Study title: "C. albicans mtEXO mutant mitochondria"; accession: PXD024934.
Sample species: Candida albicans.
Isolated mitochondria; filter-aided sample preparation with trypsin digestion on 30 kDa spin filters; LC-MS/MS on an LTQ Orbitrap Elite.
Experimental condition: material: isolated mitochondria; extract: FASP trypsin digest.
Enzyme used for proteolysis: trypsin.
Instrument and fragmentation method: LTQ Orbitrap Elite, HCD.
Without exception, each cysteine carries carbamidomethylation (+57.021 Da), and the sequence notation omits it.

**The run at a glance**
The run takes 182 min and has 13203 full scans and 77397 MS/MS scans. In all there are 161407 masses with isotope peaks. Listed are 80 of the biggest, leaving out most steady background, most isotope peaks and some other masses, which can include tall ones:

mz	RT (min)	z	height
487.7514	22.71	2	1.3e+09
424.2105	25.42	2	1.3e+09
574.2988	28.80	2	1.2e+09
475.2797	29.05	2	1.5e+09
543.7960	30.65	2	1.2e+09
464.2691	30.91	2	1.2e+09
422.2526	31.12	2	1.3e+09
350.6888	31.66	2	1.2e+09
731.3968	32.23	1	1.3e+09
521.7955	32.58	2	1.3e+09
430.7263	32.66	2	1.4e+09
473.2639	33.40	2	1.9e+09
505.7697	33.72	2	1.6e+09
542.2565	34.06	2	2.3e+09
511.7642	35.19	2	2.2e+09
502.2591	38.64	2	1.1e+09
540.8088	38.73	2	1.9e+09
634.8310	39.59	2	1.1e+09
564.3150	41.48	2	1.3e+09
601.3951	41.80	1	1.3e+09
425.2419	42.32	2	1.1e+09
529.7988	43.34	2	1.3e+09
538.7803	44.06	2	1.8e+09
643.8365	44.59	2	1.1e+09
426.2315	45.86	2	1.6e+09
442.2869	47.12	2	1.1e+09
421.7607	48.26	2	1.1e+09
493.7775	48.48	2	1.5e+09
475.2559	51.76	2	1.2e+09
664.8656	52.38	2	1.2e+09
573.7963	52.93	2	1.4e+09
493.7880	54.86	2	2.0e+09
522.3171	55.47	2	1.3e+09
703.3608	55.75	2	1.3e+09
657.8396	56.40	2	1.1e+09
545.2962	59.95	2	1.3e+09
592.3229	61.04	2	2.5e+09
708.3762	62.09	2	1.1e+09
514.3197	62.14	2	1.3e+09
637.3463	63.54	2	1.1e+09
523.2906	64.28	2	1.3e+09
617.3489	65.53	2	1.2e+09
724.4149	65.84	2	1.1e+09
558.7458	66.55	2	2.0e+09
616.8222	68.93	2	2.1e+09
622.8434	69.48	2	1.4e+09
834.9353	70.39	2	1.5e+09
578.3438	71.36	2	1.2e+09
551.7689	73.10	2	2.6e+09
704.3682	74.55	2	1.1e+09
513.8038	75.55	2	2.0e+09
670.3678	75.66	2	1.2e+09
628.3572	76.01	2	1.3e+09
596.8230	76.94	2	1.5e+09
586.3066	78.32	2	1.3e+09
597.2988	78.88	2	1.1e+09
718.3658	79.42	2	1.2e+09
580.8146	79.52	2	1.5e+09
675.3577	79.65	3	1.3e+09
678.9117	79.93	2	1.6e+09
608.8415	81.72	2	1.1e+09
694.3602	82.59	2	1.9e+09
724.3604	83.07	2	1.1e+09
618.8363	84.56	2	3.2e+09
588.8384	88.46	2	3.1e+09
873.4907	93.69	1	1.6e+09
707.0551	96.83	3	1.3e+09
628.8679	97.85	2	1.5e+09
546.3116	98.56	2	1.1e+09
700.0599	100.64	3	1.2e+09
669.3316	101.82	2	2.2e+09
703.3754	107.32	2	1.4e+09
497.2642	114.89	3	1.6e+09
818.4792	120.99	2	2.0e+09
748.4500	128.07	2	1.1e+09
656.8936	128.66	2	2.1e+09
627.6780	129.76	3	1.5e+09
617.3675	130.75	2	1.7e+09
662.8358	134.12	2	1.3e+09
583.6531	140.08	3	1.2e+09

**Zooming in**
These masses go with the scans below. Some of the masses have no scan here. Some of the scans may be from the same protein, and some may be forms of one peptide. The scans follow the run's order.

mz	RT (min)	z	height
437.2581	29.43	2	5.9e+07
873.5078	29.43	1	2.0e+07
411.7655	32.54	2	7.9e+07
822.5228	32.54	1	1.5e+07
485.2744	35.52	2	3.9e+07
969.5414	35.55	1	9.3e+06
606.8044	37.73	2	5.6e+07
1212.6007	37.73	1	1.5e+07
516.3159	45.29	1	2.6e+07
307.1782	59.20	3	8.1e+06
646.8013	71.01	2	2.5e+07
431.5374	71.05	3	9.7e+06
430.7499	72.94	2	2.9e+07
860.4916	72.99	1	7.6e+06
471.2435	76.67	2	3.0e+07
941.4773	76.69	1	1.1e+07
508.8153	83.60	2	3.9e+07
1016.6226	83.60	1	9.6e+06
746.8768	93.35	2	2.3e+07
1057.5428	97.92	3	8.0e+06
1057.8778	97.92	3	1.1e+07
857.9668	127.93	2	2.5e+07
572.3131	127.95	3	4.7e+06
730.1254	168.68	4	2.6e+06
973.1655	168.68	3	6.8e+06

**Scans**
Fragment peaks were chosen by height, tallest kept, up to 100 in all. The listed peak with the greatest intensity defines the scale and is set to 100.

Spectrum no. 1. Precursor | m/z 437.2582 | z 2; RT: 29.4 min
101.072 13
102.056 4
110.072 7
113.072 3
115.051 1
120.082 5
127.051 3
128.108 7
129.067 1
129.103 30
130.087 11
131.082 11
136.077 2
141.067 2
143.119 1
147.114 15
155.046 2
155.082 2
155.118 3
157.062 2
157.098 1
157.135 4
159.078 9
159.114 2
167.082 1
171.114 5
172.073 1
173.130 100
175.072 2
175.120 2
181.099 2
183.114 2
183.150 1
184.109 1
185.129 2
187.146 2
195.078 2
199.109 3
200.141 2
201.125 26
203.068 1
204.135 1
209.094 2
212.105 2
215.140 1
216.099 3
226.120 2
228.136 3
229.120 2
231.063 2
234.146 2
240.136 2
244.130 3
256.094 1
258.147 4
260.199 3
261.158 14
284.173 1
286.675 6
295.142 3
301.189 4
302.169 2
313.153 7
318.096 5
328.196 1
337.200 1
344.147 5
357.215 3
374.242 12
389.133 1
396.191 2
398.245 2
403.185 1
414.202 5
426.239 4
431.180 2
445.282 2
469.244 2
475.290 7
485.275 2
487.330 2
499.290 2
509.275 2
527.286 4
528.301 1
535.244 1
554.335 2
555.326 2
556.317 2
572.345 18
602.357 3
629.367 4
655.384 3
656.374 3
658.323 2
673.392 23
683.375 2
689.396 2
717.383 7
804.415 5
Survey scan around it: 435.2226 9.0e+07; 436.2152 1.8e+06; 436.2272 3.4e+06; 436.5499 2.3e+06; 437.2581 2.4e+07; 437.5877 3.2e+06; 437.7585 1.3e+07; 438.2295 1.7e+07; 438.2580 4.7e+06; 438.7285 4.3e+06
Fragment ions: y1 (147.114) | y2 (260.199) | y3 (374.242) | y4 (475.290) | y5 (572.345) | y5^2+ (286.675) | y6 (673.392) | y6^2+ (337.200) | b2 (201.125) | y1-18 (129.103) | y1-17 (130.087) | y3-17 (357.215) | y5-18 (554.335) | y6-18 (655.384) | y6-18^2+ (328.196) | b2-18 (183.114) | a2 (173.130) | int(TP-28) (171.114) | int(TP-18) (181.099) | int(TP) (199.109) | int(NL-28) (200.141) | int(TN) (216.099) | int(NL) (228.136) | int(PTN-18) (295.142) | int(PTN) (313.153) | int(TPTN) (414.202) | int(PTNL) (426.239)
Likeliest peptide: TVTPTNLK (secure)

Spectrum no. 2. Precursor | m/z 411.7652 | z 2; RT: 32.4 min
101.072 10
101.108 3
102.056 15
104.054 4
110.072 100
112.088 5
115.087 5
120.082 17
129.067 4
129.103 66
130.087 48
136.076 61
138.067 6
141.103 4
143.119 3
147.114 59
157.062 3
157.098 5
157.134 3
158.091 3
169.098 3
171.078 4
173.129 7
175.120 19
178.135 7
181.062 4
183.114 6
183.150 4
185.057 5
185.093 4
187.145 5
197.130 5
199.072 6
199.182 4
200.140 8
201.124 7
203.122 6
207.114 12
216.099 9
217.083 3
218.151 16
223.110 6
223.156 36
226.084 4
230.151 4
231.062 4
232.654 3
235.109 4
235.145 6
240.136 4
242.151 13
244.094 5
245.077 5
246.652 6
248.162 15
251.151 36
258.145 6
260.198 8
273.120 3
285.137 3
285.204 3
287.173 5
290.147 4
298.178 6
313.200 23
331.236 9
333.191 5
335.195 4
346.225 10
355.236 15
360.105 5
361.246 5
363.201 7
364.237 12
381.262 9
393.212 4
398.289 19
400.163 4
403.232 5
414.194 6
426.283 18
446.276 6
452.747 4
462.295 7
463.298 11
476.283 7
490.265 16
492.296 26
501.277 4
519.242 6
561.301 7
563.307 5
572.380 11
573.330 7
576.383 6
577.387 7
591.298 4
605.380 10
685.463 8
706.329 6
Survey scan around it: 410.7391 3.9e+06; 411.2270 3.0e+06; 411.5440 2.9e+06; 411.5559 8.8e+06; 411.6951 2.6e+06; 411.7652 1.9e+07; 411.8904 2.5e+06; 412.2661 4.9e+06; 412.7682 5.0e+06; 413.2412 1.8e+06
Fragment ions: y1 (147.114) | y2 (218.151) | y3 (331.236) | y4^2+ (230.151) | y5 (572.380) | y6 (685.463) | b2 (251.151) | b3 (364.237) | b4 (492.296) | b4^2+ (246.652) | b5 (605.380) | y1-18 (129.103) | y1-17 (130.087) | y2-18 (200.140) | y2-17 (201.124) | b3-18 (346.225) | a2 (223.156) | a5 (577.387) | int(LIQ) (355.236) | imm. Q (101.072) | imm. K (101.108) | imm. H (110.072)
Likeliest peptide: HLIQLAK (secure)

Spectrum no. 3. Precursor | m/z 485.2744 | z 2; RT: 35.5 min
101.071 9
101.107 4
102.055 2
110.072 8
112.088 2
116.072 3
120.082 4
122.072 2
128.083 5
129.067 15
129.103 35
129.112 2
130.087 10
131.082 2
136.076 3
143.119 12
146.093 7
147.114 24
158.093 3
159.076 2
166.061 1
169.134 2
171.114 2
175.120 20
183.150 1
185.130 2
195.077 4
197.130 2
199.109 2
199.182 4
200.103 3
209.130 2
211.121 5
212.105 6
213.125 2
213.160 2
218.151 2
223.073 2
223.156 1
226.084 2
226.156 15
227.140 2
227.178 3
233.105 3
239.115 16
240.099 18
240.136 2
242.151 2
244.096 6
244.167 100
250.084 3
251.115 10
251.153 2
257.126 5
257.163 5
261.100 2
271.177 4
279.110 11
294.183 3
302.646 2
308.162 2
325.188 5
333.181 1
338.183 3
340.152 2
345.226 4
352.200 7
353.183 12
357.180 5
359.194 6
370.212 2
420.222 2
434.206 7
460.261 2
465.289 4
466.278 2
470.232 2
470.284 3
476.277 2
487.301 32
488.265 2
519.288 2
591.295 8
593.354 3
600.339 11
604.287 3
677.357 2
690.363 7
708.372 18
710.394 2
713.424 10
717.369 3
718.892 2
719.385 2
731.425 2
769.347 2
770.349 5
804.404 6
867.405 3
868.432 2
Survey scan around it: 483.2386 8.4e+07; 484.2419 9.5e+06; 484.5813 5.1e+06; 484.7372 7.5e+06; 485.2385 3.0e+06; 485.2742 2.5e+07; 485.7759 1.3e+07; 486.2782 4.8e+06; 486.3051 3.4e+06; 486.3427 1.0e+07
Fragment ions: y1 (147.114) | y2 (244.167) | y3 (359.194) | y5 (600.339) | y6 (713.424) | b2 (257.126) | b3 (370.212) | y1-18 (129.103) | y1-17 (130.087) | y2-18 (226.156) | y2-17 (227.140) | y4-17 (470.232) | b2-18 (239.115) | b2-17 (240.099) | b3-18 (352.200) | b3-17 (353.183) | b4-18 (465.289) | b6-18 (708.372) | a1 (101.071) | int(LL-28) (199.182) | int(LL) (227.178) | int(QL) (242.151) | int(QD) (244.096) | int(LQD) (357.180) | imm. K (101.107)
Likeliest peptide: QQLLQDPK (secure)

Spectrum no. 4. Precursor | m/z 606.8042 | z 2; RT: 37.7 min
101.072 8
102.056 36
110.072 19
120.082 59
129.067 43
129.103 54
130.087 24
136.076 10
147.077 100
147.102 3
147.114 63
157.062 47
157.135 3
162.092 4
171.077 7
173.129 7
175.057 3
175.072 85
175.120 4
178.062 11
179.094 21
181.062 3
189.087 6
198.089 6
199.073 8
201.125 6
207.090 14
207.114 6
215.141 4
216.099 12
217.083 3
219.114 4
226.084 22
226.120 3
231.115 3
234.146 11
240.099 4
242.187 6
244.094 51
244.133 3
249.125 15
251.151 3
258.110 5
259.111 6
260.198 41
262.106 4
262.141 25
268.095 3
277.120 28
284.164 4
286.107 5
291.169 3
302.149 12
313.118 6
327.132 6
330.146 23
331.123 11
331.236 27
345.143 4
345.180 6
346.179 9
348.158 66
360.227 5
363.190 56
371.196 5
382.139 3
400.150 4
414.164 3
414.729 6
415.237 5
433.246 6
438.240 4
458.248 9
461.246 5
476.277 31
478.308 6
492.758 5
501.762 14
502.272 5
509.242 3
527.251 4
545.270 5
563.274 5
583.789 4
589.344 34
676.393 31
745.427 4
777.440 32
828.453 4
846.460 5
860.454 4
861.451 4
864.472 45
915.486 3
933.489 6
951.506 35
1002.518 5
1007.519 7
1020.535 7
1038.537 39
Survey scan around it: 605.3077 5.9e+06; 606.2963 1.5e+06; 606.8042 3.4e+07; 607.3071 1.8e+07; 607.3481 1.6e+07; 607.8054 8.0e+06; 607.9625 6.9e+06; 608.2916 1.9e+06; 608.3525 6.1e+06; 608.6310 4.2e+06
Fragment ions: y1 (147.114) | y2 (262.141) | y3 (363.190) | y4 (476.277) | y6 (676.393) | y7 (777.440) | y8 (864.472) | y9 (951.506) | y10 (1038.537) | b2 (175.072) | b3 (262.106) | y1-18 (129.103) | y1-17 (130.087) | y2-18 (244.133) | y3-18 (345.180) | y8-18 (846.460) | y9-18 (933.489) | y10-18 (1020.535) | b2-18 (157.062) | b3-18 (244.094) | b4-18 (331.123) | a2 (147.077) | int(ST-18) (171.077) | int(SL-28) (173.129) | int(ST) (189.087) | int(TD-18) (199.073) | int(SL) (201.125) | int(LT) (215.141) | int(TD) (217.083)
Likeliest peptide: SSSSSTSLLTDK (secure)

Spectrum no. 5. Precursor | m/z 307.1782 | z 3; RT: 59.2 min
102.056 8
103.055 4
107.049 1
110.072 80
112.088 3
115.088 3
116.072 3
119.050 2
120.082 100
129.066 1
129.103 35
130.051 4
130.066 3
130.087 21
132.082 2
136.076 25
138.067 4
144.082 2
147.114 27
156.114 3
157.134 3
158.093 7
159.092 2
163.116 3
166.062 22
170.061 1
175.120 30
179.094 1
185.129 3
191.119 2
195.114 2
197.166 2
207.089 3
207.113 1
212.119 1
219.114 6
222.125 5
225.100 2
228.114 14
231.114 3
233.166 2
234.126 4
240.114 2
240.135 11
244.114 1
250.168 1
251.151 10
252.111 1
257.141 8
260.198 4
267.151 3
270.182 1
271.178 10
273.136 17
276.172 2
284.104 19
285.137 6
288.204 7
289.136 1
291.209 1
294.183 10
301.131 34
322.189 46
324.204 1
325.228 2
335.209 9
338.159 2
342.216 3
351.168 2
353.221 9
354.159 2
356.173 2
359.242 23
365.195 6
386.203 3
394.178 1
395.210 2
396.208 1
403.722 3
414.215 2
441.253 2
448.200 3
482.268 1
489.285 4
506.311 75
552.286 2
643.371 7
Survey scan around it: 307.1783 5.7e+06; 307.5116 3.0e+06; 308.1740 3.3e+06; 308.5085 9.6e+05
Fragment ions: y1 (175.120) | y2 (288.204) | y3 (359.242) | y4 (506.311) | y5 (643.371) | y5^2+ (322.189) | y6^2+ (403.722) | b3 (414.215) | y1-17 (158.093) | y2-17 (271.178) | y3-17 (342.216) | y4-17 (489.285) | y6-17^2+ (395.210) | b3-18 (396.208) | int(AL-28) (157.134) | int(AL) (185.129) | int(FA-28) (191.119) | int(FA) (219.114) | int(HF-28) (257.141) | int(YH-28) (273.136) | int(HF) (285.137) | int(YH) (301.131) | int(HFA) (356.173) | int(YHF) (448.200) | imm. H (110.072) | imm. R-17 (112.088) | imm. F (120.082) | imm. Y (136.076)
Likeliest peptide: LYHFALR (secure)

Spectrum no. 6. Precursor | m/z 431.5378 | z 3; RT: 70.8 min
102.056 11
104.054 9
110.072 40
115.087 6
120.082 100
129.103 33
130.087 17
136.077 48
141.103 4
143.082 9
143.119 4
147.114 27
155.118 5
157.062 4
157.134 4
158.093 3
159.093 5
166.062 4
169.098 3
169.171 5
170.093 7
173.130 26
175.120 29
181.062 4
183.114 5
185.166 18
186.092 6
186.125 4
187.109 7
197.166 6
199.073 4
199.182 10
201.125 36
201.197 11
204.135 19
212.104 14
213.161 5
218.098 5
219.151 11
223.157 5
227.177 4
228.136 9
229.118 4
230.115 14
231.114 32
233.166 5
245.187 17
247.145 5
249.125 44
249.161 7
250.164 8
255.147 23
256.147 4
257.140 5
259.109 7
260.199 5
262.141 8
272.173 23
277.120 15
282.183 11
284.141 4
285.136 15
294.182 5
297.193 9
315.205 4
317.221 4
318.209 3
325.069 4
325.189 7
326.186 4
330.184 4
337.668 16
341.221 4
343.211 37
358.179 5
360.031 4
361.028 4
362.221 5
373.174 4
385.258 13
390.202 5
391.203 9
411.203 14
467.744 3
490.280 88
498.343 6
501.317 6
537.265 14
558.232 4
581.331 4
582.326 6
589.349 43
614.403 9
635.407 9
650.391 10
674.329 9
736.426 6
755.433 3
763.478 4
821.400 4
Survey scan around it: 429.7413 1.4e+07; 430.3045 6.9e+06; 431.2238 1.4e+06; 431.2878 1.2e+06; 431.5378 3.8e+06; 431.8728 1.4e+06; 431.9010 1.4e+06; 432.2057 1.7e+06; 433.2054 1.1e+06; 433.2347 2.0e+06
Fragment ions: y1 (147.114) | y2 (262.141) | y3 (390.202) | y4 (537.265) | y5 (674.329) | y5^2+ (337.668) | y6 (821.400) | y6^2+ (411.203) | y7^2+ (467.744) | y1-18 (129.103) | y1-17 (130.087) | y3-17 (373.174) | imm. E (102.056) | imm. H (110.072) | imm. F (120.082)
Likeliest peptide: NEDIFHFQDK (secure)

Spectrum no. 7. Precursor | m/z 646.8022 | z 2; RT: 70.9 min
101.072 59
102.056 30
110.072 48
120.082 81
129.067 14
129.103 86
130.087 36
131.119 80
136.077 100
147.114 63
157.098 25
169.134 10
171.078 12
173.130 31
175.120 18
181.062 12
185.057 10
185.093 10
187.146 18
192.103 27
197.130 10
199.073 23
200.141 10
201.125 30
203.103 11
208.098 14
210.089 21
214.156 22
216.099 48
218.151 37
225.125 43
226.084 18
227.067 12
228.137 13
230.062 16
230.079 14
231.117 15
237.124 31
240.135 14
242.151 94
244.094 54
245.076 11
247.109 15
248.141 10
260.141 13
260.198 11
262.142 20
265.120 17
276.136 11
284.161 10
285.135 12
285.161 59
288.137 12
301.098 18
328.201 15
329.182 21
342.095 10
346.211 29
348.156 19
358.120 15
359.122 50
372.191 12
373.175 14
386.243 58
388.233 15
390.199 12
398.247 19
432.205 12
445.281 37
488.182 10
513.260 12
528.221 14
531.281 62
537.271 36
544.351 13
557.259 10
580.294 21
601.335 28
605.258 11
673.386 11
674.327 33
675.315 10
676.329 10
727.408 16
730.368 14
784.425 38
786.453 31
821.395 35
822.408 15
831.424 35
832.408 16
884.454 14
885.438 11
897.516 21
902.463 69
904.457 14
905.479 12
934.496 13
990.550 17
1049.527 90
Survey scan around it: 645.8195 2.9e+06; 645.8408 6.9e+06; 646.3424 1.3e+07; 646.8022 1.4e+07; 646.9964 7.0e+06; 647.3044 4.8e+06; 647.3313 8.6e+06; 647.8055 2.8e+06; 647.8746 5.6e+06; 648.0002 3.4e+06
The same neutral mass as scan 6, at another charge and at about the same time. Recurring here: that scan's y1, y2, y3, y4, y5 and y6.
Fragment ions: y1 (147.114) | y2 (262.142) | y3 (390.199) | y4 (537.271) | y5 (674.327) | y6 (821.395) | y7 (934.496) | y8 (1049.527) | b2 (244.094) | b3 (359.122) | y1-18 (129.103) | y1-17 (130.087) | y3-18 (372.191) | y3-17 (373.175) | b2-18 (226.084) | b2-17 (227.067) | b3-17 (342.095) | a2 (216.099) | int(FHF) (432.205) | int(HFQD) (528.221) | imm. Q (101.072) | imm. E (102.056) | imm. H (110.072) | imm. F (120.082)
Likeliest peptide: NEDIFHFQDK (secure)
Likely also present: IQFGGDEVVQAK (2+, m/z 645.84): y2 (218.151) | b2 (242.151) | y3 (346.211) | y4 (445.281) | y5 (544.351) | y9 (902.463)

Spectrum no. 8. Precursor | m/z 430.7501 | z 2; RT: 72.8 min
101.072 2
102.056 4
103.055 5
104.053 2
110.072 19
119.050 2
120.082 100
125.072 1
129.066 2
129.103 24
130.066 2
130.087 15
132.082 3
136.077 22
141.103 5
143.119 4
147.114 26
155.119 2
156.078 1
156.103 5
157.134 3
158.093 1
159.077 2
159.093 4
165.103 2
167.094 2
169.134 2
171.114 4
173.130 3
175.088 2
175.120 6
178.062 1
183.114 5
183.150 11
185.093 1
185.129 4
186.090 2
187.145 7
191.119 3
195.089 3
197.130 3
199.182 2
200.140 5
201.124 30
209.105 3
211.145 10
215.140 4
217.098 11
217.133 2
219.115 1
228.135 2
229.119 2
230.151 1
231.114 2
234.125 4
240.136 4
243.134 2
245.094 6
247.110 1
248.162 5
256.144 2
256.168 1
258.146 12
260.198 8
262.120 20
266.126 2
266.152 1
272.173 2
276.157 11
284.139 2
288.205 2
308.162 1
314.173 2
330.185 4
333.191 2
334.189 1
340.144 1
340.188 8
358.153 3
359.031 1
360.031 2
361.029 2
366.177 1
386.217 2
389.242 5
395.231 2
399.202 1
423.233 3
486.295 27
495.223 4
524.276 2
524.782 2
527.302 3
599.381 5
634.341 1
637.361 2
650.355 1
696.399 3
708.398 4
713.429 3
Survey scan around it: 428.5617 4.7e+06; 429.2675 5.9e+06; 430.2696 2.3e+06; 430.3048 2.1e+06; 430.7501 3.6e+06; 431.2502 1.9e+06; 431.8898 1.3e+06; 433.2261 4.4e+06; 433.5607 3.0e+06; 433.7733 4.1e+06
Fragment ions: y1 (147.114) | y2 (276.157) | y3 (389.242) | y4 (486.295) | y5 (599.381) | y6 (713.429) | b2 (262.120) | y1-18 (129.103) | y1-17 (130.087) | y2-18 (258.146) | y6-17 (696.399) | b2-17 (245.094) | a2 (234.125) | int(IP-28) (183.150) | int(NI-28) (200.140) | int(IP) (211.145) | int(LE-28) (215.140) | int(NI) (228.135) | int(LE) (243.134) | int(PLE) (340.188) | imm. E (102.056) | imm. F (120.082)
Likeliest peptide: FNIPLEK (secure)

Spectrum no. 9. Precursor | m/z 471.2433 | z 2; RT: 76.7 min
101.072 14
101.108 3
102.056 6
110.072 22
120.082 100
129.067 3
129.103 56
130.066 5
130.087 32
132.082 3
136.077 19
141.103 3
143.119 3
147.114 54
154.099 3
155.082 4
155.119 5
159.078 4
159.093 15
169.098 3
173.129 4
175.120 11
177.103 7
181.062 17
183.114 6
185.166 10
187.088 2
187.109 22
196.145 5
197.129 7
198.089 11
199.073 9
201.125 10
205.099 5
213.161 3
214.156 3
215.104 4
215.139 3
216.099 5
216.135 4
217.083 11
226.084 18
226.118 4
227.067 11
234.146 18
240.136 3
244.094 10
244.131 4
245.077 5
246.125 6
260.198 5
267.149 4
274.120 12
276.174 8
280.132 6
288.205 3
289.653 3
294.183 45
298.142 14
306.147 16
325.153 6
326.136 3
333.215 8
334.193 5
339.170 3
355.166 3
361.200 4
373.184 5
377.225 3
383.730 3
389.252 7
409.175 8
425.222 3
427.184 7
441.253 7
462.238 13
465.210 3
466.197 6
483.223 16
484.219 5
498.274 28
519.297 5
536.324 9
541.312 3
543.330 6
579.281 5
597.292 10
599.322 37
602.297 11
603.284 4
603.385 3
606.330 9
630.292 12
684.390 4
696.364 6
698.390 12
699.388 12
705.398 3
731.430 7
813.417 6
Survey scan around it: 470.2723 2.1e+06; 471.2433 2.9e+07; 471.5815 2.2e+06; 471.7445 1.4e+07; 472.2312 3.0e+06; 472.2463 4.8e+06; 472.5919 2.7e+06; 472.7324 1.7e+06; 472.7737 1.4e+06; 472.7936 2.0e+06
Fragment ions: y1 (147.114) | y2 (294.183) | y3 (441.253) | y4 (498.274) | y5 (599.322) | y6 (698.390) | y7 (813.417) | b2 (244.094) | y1-18 (129.103) | y1-17 (130.087) | y2-18 (276.174) | b2-18 (226.084) | b2-17 (227.067) | b3-18 (325.153) | b3-17 (326.136) | b4-17 (427.184) | b5-18 (483.223) | b6-18 (630.292) | a1 (101.072) | a2 (216.099) | parent-18^2+ (462.238) | int(TG) (159.078) | int(VT-28) (173.129) | int(GF-28) (177.103) | int(VT-18) (183.114) | int(DV-28) (187.109) | int(VT) (201.125) | int(GF) (205.099) | int(DV) (215.104) | int(TGF) (306.147) | imm. K (101.108) | imm. F (120.082)
Likeliest peptide: QDVTGFFK (secure)

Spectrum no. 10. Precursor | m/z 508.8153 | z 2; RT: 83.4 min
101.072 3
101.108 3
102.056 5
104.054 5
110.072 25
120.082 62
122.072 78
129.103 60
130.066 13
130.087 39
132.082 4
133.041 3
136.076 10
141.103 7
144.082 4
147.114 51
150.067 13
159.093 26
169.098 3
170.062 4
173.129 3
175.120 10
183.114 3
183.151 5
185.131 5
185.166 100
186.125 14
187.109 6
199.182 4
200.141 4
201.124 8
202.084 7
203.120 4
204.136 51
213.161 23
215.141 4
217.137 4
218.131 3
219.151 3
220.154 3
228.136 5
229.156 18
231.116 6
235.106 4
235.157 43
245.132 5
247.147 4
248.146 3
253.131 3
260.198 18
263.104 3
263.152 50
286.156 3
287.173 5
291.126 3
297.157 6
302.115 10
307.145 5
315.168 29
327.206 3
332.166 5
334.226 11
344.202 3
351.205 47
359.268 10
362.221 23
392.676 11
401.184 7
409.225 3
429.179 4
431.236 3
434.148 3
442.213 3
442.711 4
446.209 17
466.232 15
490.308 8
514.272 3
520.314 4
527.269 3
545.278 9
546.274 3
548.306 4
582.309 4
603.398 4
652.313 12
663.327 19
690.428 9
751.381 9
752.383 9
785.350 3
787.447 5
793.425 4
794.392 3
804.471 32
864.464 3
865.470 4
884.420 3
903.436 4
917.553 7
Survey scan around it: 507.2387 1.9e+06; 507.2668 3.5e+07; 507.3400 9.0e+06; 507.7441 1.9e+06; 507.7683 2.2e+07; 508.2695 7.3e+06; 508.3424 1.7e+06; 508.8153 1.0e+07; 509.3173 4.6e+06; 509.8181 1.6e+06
Fragment ions: y1 (147.114) | y2 (260.198) | y3 (359.268) | y4 (490.308) | y5 (603.398) | y6 (690.428) | y7 (804.471) | y8 (917.553) | b2 (213.161) | b3 (327.206) | y1-18 (129.103) | y1-17 (130.087) | y7-17 (787.447) | a2 (185.166) | int(INS-18) (297.157) | int(INS) (315.168) | int(SLM) (332.166) | int(LMV) (344.202) | int(SLMV) (431.236) | int(NSLM) (446.209) | imm. K (101.108) | imm. M (104.054)
Likeliest peptide: VINSLMVLK (secure)

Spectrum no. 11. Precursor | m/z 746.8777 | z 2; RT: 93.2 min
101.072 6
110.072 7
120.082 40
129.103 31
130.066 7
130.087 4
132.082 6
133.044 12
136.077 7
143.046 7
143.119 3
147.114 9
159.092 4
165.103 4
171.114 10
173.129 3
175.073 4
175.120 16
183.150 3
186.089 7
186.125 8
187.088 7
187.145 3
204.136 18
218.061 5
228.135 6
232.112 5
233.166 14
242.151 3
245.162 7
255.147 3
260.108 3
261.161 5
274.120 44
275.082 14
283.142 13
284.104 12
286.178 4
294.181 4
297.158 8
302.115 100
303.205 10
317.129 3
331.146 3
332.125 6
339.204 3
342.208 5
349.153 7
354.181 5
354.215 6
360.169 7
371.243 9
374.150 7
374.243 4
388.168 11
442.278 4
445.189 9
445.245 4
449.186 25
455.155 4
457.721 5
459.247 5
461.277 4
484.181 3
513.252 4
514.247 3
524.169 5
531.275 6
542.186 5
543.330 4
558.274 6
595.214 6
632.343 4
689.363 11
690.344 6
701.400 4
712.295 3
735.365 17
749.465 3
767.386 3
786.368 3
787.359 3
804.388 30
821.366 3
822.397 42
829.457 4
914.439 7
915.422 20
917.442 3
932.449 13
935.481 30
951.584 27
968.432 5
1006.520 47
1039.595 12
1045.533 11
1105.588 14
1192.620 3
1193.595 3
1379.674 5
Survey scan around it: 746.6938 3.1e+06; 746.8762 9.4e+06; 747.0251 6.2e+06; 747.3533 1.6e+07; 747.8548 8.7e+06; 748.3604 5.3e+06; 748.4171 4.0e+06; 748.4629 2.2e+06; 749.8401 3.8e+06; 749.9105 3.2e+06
Fragment ions: y1 (175.120) | y3 (371.243) | y4 (531.275) | y6 (735.365) | y7 (822.397) | y8 (935.481) | y9 (1006.520) | y10 (1105.588) | y13 (1379.674) | y13^2+ (690.344) | b2 (171.114) | b3 (228.135) | b4 (388.168) | b6 (558.274) | y3-17 (354.215) | y4-17 (514.247) | y7-18 (804.388) | a2 (143.119) | int(GGC) (275.082) | int(GCV) (317.129) | int(CVA) (331.146) | int(GGCV) (374.150) | imm. F (120.082) | imm. C(cam) (133.044)
Likeliest peptide: IGGCVALSGFCPVR (secure)

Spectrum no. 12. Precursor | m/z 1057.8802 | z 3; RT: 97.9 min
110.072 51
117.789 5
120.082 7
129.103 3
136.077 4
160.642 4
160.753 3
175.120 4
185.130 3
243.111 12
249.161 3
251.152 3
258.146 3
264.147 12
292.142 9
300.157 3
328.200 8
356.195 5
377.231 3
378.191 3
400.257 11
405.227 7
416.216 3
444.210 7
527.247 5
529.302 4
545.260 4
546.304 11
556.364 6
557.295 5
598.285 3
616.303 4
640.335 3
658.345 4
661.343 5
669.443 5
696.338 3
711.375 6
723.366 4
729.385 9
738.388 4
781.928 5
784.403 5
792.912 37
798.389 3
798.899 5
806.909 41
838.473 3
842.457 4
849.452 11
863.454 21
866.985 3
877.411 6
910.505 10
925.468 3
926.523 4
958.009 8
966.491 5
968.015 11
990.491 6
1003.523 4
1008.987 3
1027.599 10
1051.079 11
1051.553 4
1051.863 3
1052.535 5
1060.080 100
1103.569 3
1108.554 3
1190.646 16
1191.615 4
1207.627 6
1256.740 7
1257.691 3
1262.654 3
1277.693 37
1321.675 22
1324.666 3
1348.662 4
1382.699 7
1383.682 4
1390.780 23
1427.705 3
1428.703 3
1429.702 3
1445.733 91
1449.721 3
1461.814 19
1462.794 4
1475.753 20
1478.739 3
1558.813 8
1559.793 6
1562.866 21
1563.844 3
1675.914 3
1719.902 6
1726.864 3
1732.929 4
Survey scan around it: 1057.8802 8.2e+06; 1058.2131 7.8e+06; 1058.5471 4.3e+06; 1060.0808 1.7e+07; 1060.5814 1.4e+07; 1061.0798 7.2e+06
Fragment ions: y1 (175.120) | y5 (546.304) | y8 (877.411) | y9 (990.491) | y10 (1103.569) | y13 (1348.662) | y14 (1445.733) | y14^2+ (723.366) | y15 (1558.813) | y18^2+ (925.468) | b3 (243.111) | b4 (356.195) | b7 (738.388) | b10 (1108.554) | b11 (1207.627) | b12 (1321.675) | b12^2+ (661.343) | b14 (1475.753) | b15^2+ (806.909) | b16^2+ (863.454) | y14-18 (1427.705) | y14-17 (1428.703) | b14-18^2+ (729.385) | b15-17^2+ (798.389) | a4 (328.200) | parent-18^3+ (1051.553) | parent-17^3+ (1051.863) | int(PGH) (292.142) | int(PGHI) (405.227) | imm. H (110.072) | y14-17 isotope (1429.702)
Likeliest peptide: AGNIPERPCIVNPGHIPSASILSEDVNGTR selected as M+1 (secure)

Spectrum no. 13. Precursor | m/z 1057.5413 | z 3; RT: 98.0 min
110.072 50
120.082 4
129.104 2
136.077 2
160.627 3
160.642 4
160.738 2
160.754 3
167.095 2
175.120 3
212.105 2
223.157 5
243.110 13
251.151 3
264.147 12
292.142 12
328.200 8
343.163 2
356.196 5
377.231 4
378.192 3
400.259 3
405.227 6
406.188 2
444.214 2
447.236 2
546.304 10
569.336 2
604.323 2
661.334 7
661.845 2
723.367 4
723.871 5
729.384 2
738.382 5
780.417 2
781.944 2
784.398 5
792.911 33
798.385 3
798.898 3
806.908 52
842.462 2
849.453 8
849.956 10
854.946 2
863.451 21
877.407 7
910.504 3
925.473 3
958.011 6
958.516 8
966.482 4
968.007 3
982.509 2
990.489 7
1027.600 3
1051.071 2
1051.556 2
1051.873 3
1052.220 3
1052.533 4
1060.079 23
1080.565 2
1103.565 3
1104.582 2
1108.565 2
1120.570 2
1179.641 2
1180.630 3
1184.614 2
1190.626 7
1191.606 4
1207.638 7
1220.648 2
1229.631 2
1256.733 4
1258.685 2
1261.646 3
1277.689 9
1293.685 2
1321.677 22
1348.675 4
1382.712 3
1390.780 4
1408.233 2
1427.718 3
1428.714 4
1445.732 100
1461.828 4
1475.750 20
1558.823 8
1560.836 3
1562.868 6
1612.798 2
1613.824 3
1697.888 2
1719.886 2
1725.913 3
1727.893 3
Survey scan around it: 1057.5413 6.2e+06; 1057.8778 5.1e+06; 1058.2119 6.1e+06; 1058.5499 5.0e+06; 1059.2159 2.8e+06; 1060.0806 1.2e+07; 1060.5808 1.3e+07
Fragment ions: y1 (175.120) | y3^2+ (167.095) | y4 (447.236) | y5 (546.304) | y6 (661.334) | y8 (877.407) | y9 (990.489) | y10 (1103.565) | y11 (1190.626) | y12 (1261.646) | y13 (1348.675) | y14 (1445.732) | y14^2+ (723.367) | y15 (1558.823) | y18^2+ (925.473) | y19^2+ (982.509) | y26^2+ (1408.233) | b3 (243.110) | b4 (356.196) | b7 (738.382) | b10 (1108.565) | b11 (1207.638) | b11^2+ (604.323) | b12 (1321.677) | b14 (1475.750) | b15 (1612.798) | b15^2+ (806.908) | b16 (1725.913) | b16^2+ (863.451) | y14-18 (1427.718) | y14-17 (1428.714) | b14-18^2+ (729.384) | b15-17^2+ (798.385) | b16-17^2+ (854.946) | a4 (328.200) | a10 (1080.565) | a11 (1179.641) | a12 (1293.685) | parent-18^3+ (1051.556) | parent-17^3+ (1051.873) | int(NP) (212.105) | int(HI-28) (223.157) | int(HI) (251.151) | int(PGH) (292.142) | int(PSAS) (343.163) | int(PGHI) (405.227) | int(NPGH) (406.188) | int(PSASIL) (569.336) | imm. H (110.072) | y14^2+ isotope (723.871)
Likeliest peptide: AGNIPERPCIVNPGHIPSASILSEDVNGTR (secure)

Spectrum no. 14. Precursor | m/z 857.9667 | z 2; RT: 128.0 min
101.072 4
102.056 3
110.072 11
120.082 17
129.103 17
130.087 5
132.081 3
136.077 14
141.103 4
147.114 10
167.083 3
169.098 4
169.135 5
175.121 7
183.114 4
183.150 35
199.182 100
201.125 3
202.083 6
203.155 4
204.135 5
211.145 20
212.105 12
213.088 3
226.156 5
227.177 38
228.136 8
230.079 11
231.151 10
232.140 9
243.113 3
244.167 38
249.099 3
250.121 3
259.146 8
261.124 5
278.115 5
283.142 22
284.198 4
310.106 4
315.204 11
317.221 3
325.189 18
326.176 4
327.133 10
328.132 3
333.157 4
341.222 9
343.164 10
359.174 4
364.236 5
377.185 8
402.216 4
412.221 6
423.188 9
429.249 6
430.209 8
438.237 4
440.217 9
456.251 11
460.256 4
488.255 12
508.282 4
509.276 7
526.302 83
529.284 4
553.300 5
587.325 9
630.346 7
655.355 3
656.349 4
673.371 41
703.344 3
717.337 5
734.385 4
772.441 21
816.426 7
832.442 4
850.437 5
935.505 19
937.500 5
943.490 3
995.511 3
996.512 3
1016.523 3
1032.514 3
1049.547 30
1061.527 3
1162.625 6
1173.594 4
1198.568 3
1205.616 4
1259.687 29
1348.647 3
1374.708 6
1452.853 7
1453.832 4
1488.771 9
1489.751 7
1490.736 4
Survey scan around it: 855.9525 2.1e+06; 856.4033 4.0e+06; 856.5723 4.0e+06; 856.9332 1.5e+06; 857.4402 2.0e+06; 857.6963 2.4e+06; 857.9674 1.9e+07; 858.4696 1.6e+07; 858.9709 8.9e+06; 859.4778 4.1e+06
Fragment ions: y1 (147.114) | y2 (244.167) | y3 (315.204) | y4 (429.249) | y5 (526.302) | y6 (673.371) | y7 (772.441) | y8 (935.505) | y9 (1049.547) | y10 (1162.625) | y11 (1259.687) | y11^2+ (630.346) | y12 (1374.708) | y13 (1488.771) | b2 (227.177) | b3 (341.222) | b4 (456.251) | b5 (553.300) | b8 (943.490) | y1-18 (129.103) | y1-17 (130.087) | y2-18 (226.156) | y4-17 (412.221) | y5-17 (509.276) | y6-17 (656.349) | y9-17 (1032.514) | b4-18 (438.237) | a2 (199.182) | int(AP-28) (141.103) | int(AP) (169.098) | int(PI-28) (183.150) | int(ND-28) (202.083) | int(PI) (211.145) | int(PN) (212.105) | int(DP) (213.088) | int(IN) (228.136) | int(ND) (230.079) | int(NY-28) (250.121) | int(NY) (278.115) | int(PNA) (283.142) | int(PIN) (325.189) | int(DPI) (326.176) | int(NDP) (327.133) | int(IND) (343.164) | int(FPN) (359.174) | int(NYV) (377.185) | int(FPNA) (430.209) | int(INDP) (440.217) | int(PINY) (488.255) | int(PINYV) (587.325) | imm. F (120.082) | imm. Y (136.077)
Likeliest peptide: LINDPINYVFPNAPK (secure)

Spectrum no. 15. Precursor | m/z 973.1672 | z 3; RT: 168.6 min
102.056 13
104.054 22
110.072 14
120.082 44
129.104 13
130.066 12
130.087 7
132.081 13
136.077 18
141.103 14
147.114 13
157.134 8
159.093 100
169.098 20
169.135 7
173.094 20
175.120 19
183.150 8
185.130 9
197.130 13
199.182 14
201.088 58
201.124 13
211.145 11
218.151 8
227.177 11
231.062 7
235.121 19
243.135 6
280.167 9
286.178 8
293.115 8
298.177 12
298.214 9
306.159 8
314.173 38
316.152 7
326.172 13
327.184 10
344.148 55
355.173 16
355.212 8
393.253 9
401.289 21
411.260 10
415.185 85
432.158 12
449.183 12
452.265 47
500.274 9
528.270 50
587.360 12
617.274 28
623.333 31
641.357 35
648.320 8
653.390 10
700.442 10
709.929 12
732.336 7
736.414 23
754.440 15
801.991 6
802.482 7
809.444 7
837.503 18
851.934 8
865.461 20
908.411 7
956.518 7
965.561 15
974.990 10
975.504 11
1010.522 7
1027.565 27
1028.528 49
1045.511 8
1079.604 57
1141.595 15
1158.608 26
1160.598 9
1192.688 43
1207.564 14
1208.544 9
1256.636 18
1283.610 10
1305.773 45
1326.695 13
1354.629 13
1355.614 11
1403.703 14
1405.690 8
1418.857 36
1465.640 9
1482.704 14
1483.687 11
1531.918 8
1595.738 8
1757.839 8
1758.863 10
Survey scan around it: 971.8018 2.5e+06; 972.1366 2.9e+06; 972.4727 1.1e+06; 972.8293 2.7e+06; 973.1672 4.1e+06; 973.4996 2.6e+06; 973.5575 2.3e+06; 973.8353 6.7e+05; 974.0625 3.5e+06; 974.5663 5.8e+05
Fragment ions: y1 (147.114) | y2 (218.151) | y3 (355.212) | y4 (452.265) | y6 (623.333) | y7 (736.414) | y8 (865.461) | y9 (1028.528) | y10 (1141.595) | y11 (1256.636) | y12 (1403.703) | b2 (211.145) | b4 (411.260) | b9 (956.518) | b10 (1027.565) | b11 (1158.608) | b13 (1326.695) | y1-18 (129.104) | y1-17 (130.087) | y2-17 (201.124) | y18-17^2+ (1045.511) | b4-18 (393.253) | b16-17 (1757.839) | a2 (183.150) | int(PVT-18) (280.167) | int(PVT) (298.177) | int(PHA) (306.159) | int(WFD) (449.183) | int(PAWFD) (617.274) | imm. E (102.056) | imm. M (104.054) | imm. H (110.072) | imm. F (120.082) | imm. Y (136.077) | imm. W (159.093)
Likeliest peptide: IPVTINNGFAMPAWFDIYELGNPHAK selected as M+2 (secure)

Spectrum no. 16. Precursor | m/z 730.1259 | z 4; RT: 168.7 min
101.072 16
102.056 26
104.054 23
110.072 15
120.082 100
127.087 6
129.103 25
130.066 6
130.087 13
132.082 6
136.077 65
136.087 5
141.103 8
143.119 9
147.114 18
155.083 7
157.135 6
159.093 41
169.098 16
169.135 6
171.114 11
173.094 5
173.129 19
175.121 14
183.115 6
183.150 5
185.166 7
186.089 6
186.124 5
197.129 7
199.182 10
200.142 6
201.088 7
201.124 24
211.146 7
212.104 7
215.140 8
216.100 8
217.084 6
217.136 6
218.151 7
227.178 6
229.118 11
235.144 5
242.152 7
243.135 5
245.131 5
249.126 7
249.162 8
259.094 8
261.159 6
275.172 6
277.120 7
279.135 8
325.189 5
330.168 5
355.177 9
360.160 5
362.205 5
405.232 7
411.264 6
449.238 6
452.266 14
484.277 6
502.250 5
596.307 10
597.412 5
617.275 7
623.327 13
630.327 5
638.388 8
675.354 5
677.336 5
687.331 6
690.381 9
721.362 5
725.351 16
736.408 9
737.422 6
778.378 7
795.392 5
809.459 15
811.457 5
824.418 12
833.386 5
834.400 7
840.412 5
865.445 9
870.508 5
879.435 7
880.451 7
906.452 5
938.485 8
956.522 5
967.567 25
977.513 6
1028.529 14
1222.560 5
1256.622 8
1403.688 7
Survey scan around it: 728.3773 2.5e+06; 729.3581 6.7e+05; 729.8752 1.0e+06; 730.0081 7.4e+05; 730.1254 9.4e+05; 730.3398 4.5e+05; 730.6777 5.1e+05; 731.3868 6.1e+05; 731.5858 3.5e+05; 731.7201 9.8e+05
Fragment ions: y1 (147.114) | y2 (218.151) | y4 (452.266) | y6 (623.327) | y7 (736.408) | y8 (865.445) | y9 (1028.529) | y11 (1256.622) | y12 (1403.688) | y13^2+ (795.392) | y15^2+ (879.435) | b2 (211.146) | b4 (411.264) | b6 (638.388) | b8 (809.459) | b9 (956.522) | y1-18 (129.103) | y1-17 (130.087) | y2-17 (201.124) | a2 (183.150) | parent-17^4+ (725.351) | int(PA-28) (141.103) | int(LG-28) (143.119) | int(PA) (169.098) | int(PV-28) (169.135) | int(LG) (171.114) | int(PV) (197.129) | int(NP) (212.104) | int(TI) (215.140) | int(DI) (229.118) | int(EL) (243.135) | int(PAW) (355.177) | int(PAWF) (502.250) | int(PAWFD) (617.275) | imm. E (102.056) | imm. M (104.054) | imm. H (110.072) | imm. F (120.082) | imm. Y (136.077) | imm. W (159.093)
Likeliest peptide: IPVTINNGFAMPAWFDIYELGNPHAK selected as M+2 (secure)

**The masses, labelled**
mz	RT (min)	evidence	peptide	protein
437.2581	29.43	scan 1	TVTPTNLK	Carboxymuconolactone decarboxylase-like domain-containing protein (Q5A3J2)
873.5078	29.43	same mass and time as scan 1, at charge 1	TVTPTNLK	Carboxymuconolactone decarboxylase-like domain-containing protein (Q5A3J2)
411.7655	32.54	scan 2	HLIQLAK	Carboxymuconolactone decarboxylase-like domain-containing protein (Q5A3J2)
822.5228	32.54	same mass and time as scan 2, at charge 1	HLIQLAK	Carboxymuconolactone decarboxylase-like domain-containing protein (Q5A3J2)
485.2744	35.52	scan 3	QQLLQDPK	Carboxymuconolactone decarboxylase-like domain-containing protein (Q5A3J2)
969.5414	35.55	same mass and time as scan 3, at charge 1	QQLLQDPK	Carboxymuconolactone decarboxylase-like domain-containing protein (Q5A3J2)
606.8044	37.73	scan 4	SSSSSTSLLTDK	Carboxymuconolactone decarboxylase-like domain-containing protein (Q5A3J2)
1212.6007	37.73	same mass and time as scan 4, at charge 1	SSSSSTSLLTDK	Carboxymuconolactone decarboxylase-like domain-containing protein (Q5A3J2)
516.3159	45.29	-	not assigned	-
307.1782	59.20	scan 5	LYHFALR	Carboxymuconolactone decarboxylase-like domain-containing protein (Q5A3J2)
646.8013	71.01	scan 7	NEDIFHFQDK	Carboxymuconolactone decarboxylase-like domain-containing protein (Q5A3J2)
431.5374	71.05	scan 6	NEDIFHFQDK	Carboxymuconolactone decarboxylase-like domain-containing protein (Q5A3J2)
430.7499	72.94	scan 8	FNIPLEK	CAALFM_C502400WA
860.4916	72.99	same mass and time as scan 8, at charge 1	FNIPLEK	CAALFM_C502400WA
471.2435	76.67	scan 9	QDVTGFFK	CAALFM_C502400WA
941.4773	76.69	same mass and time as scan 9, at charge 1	QDVTGFFK	CAALFM_C502400WA
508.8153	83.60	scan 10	VINSLMVLK	Carboxymuconolactone decarboxylase-like domain-containing protein (Q5A3J2)
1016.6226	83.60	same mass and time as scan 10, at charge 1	VINSLMVLK	Carboxymuconolactone decarboxylase-like domain-containing protein (Q5A3J2)
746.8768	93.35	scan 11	IGGCVALSGFCPVR	CAALFM_C502400WA
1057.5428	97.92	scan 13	AGNIPERPCIVNPGHIPSASILSEDVNGTR	Carboxymuconolactone decarboxylase-like domain-containing protein (Q5A3J2)
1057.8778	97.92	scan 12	AGNIPERPCIVNPGHIPSASILSEDVNGTR selected as M+1	Carboxymuconolactone decarboxylase-like domain-containing protein (Q5A3J2)
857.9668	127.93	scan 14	LINDPINYVFPNAPK	CAALFM_C502400WA
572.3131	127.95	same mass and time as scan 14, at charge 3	LINDPINYVFPNAPK	CAALFM_C502400WA
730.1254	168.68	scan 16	IPVTINNGFAMPAWFDIYELGNPHAK selected as M+2	CAALFM_C502400WA
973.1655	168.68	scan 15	IPVTINNGFAMPAWFDIYELGNPHAK selected as M+2	CAALFM_C502400WA

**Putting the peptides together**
- Scans 1, 2, 3, 4, 5, 6, 7, 10, 12 and 13: 8 peptides of Carboxymuconolactone decarboxylase-like domain-containing protein (CAALFM_C111890WA, Q5A3J2). These scans cover residues 43-76, 117-126 and 147-193 of its 342 residues.
- Scans 8, 9, 11, 14, 15 and 16: 5 peptides of Acyl-protein thioesterase 1 (CAALFM_C502400WA, Q5AGD1). These scans cover residues 44-92, 108-114 and 138-151 of its 231 residues.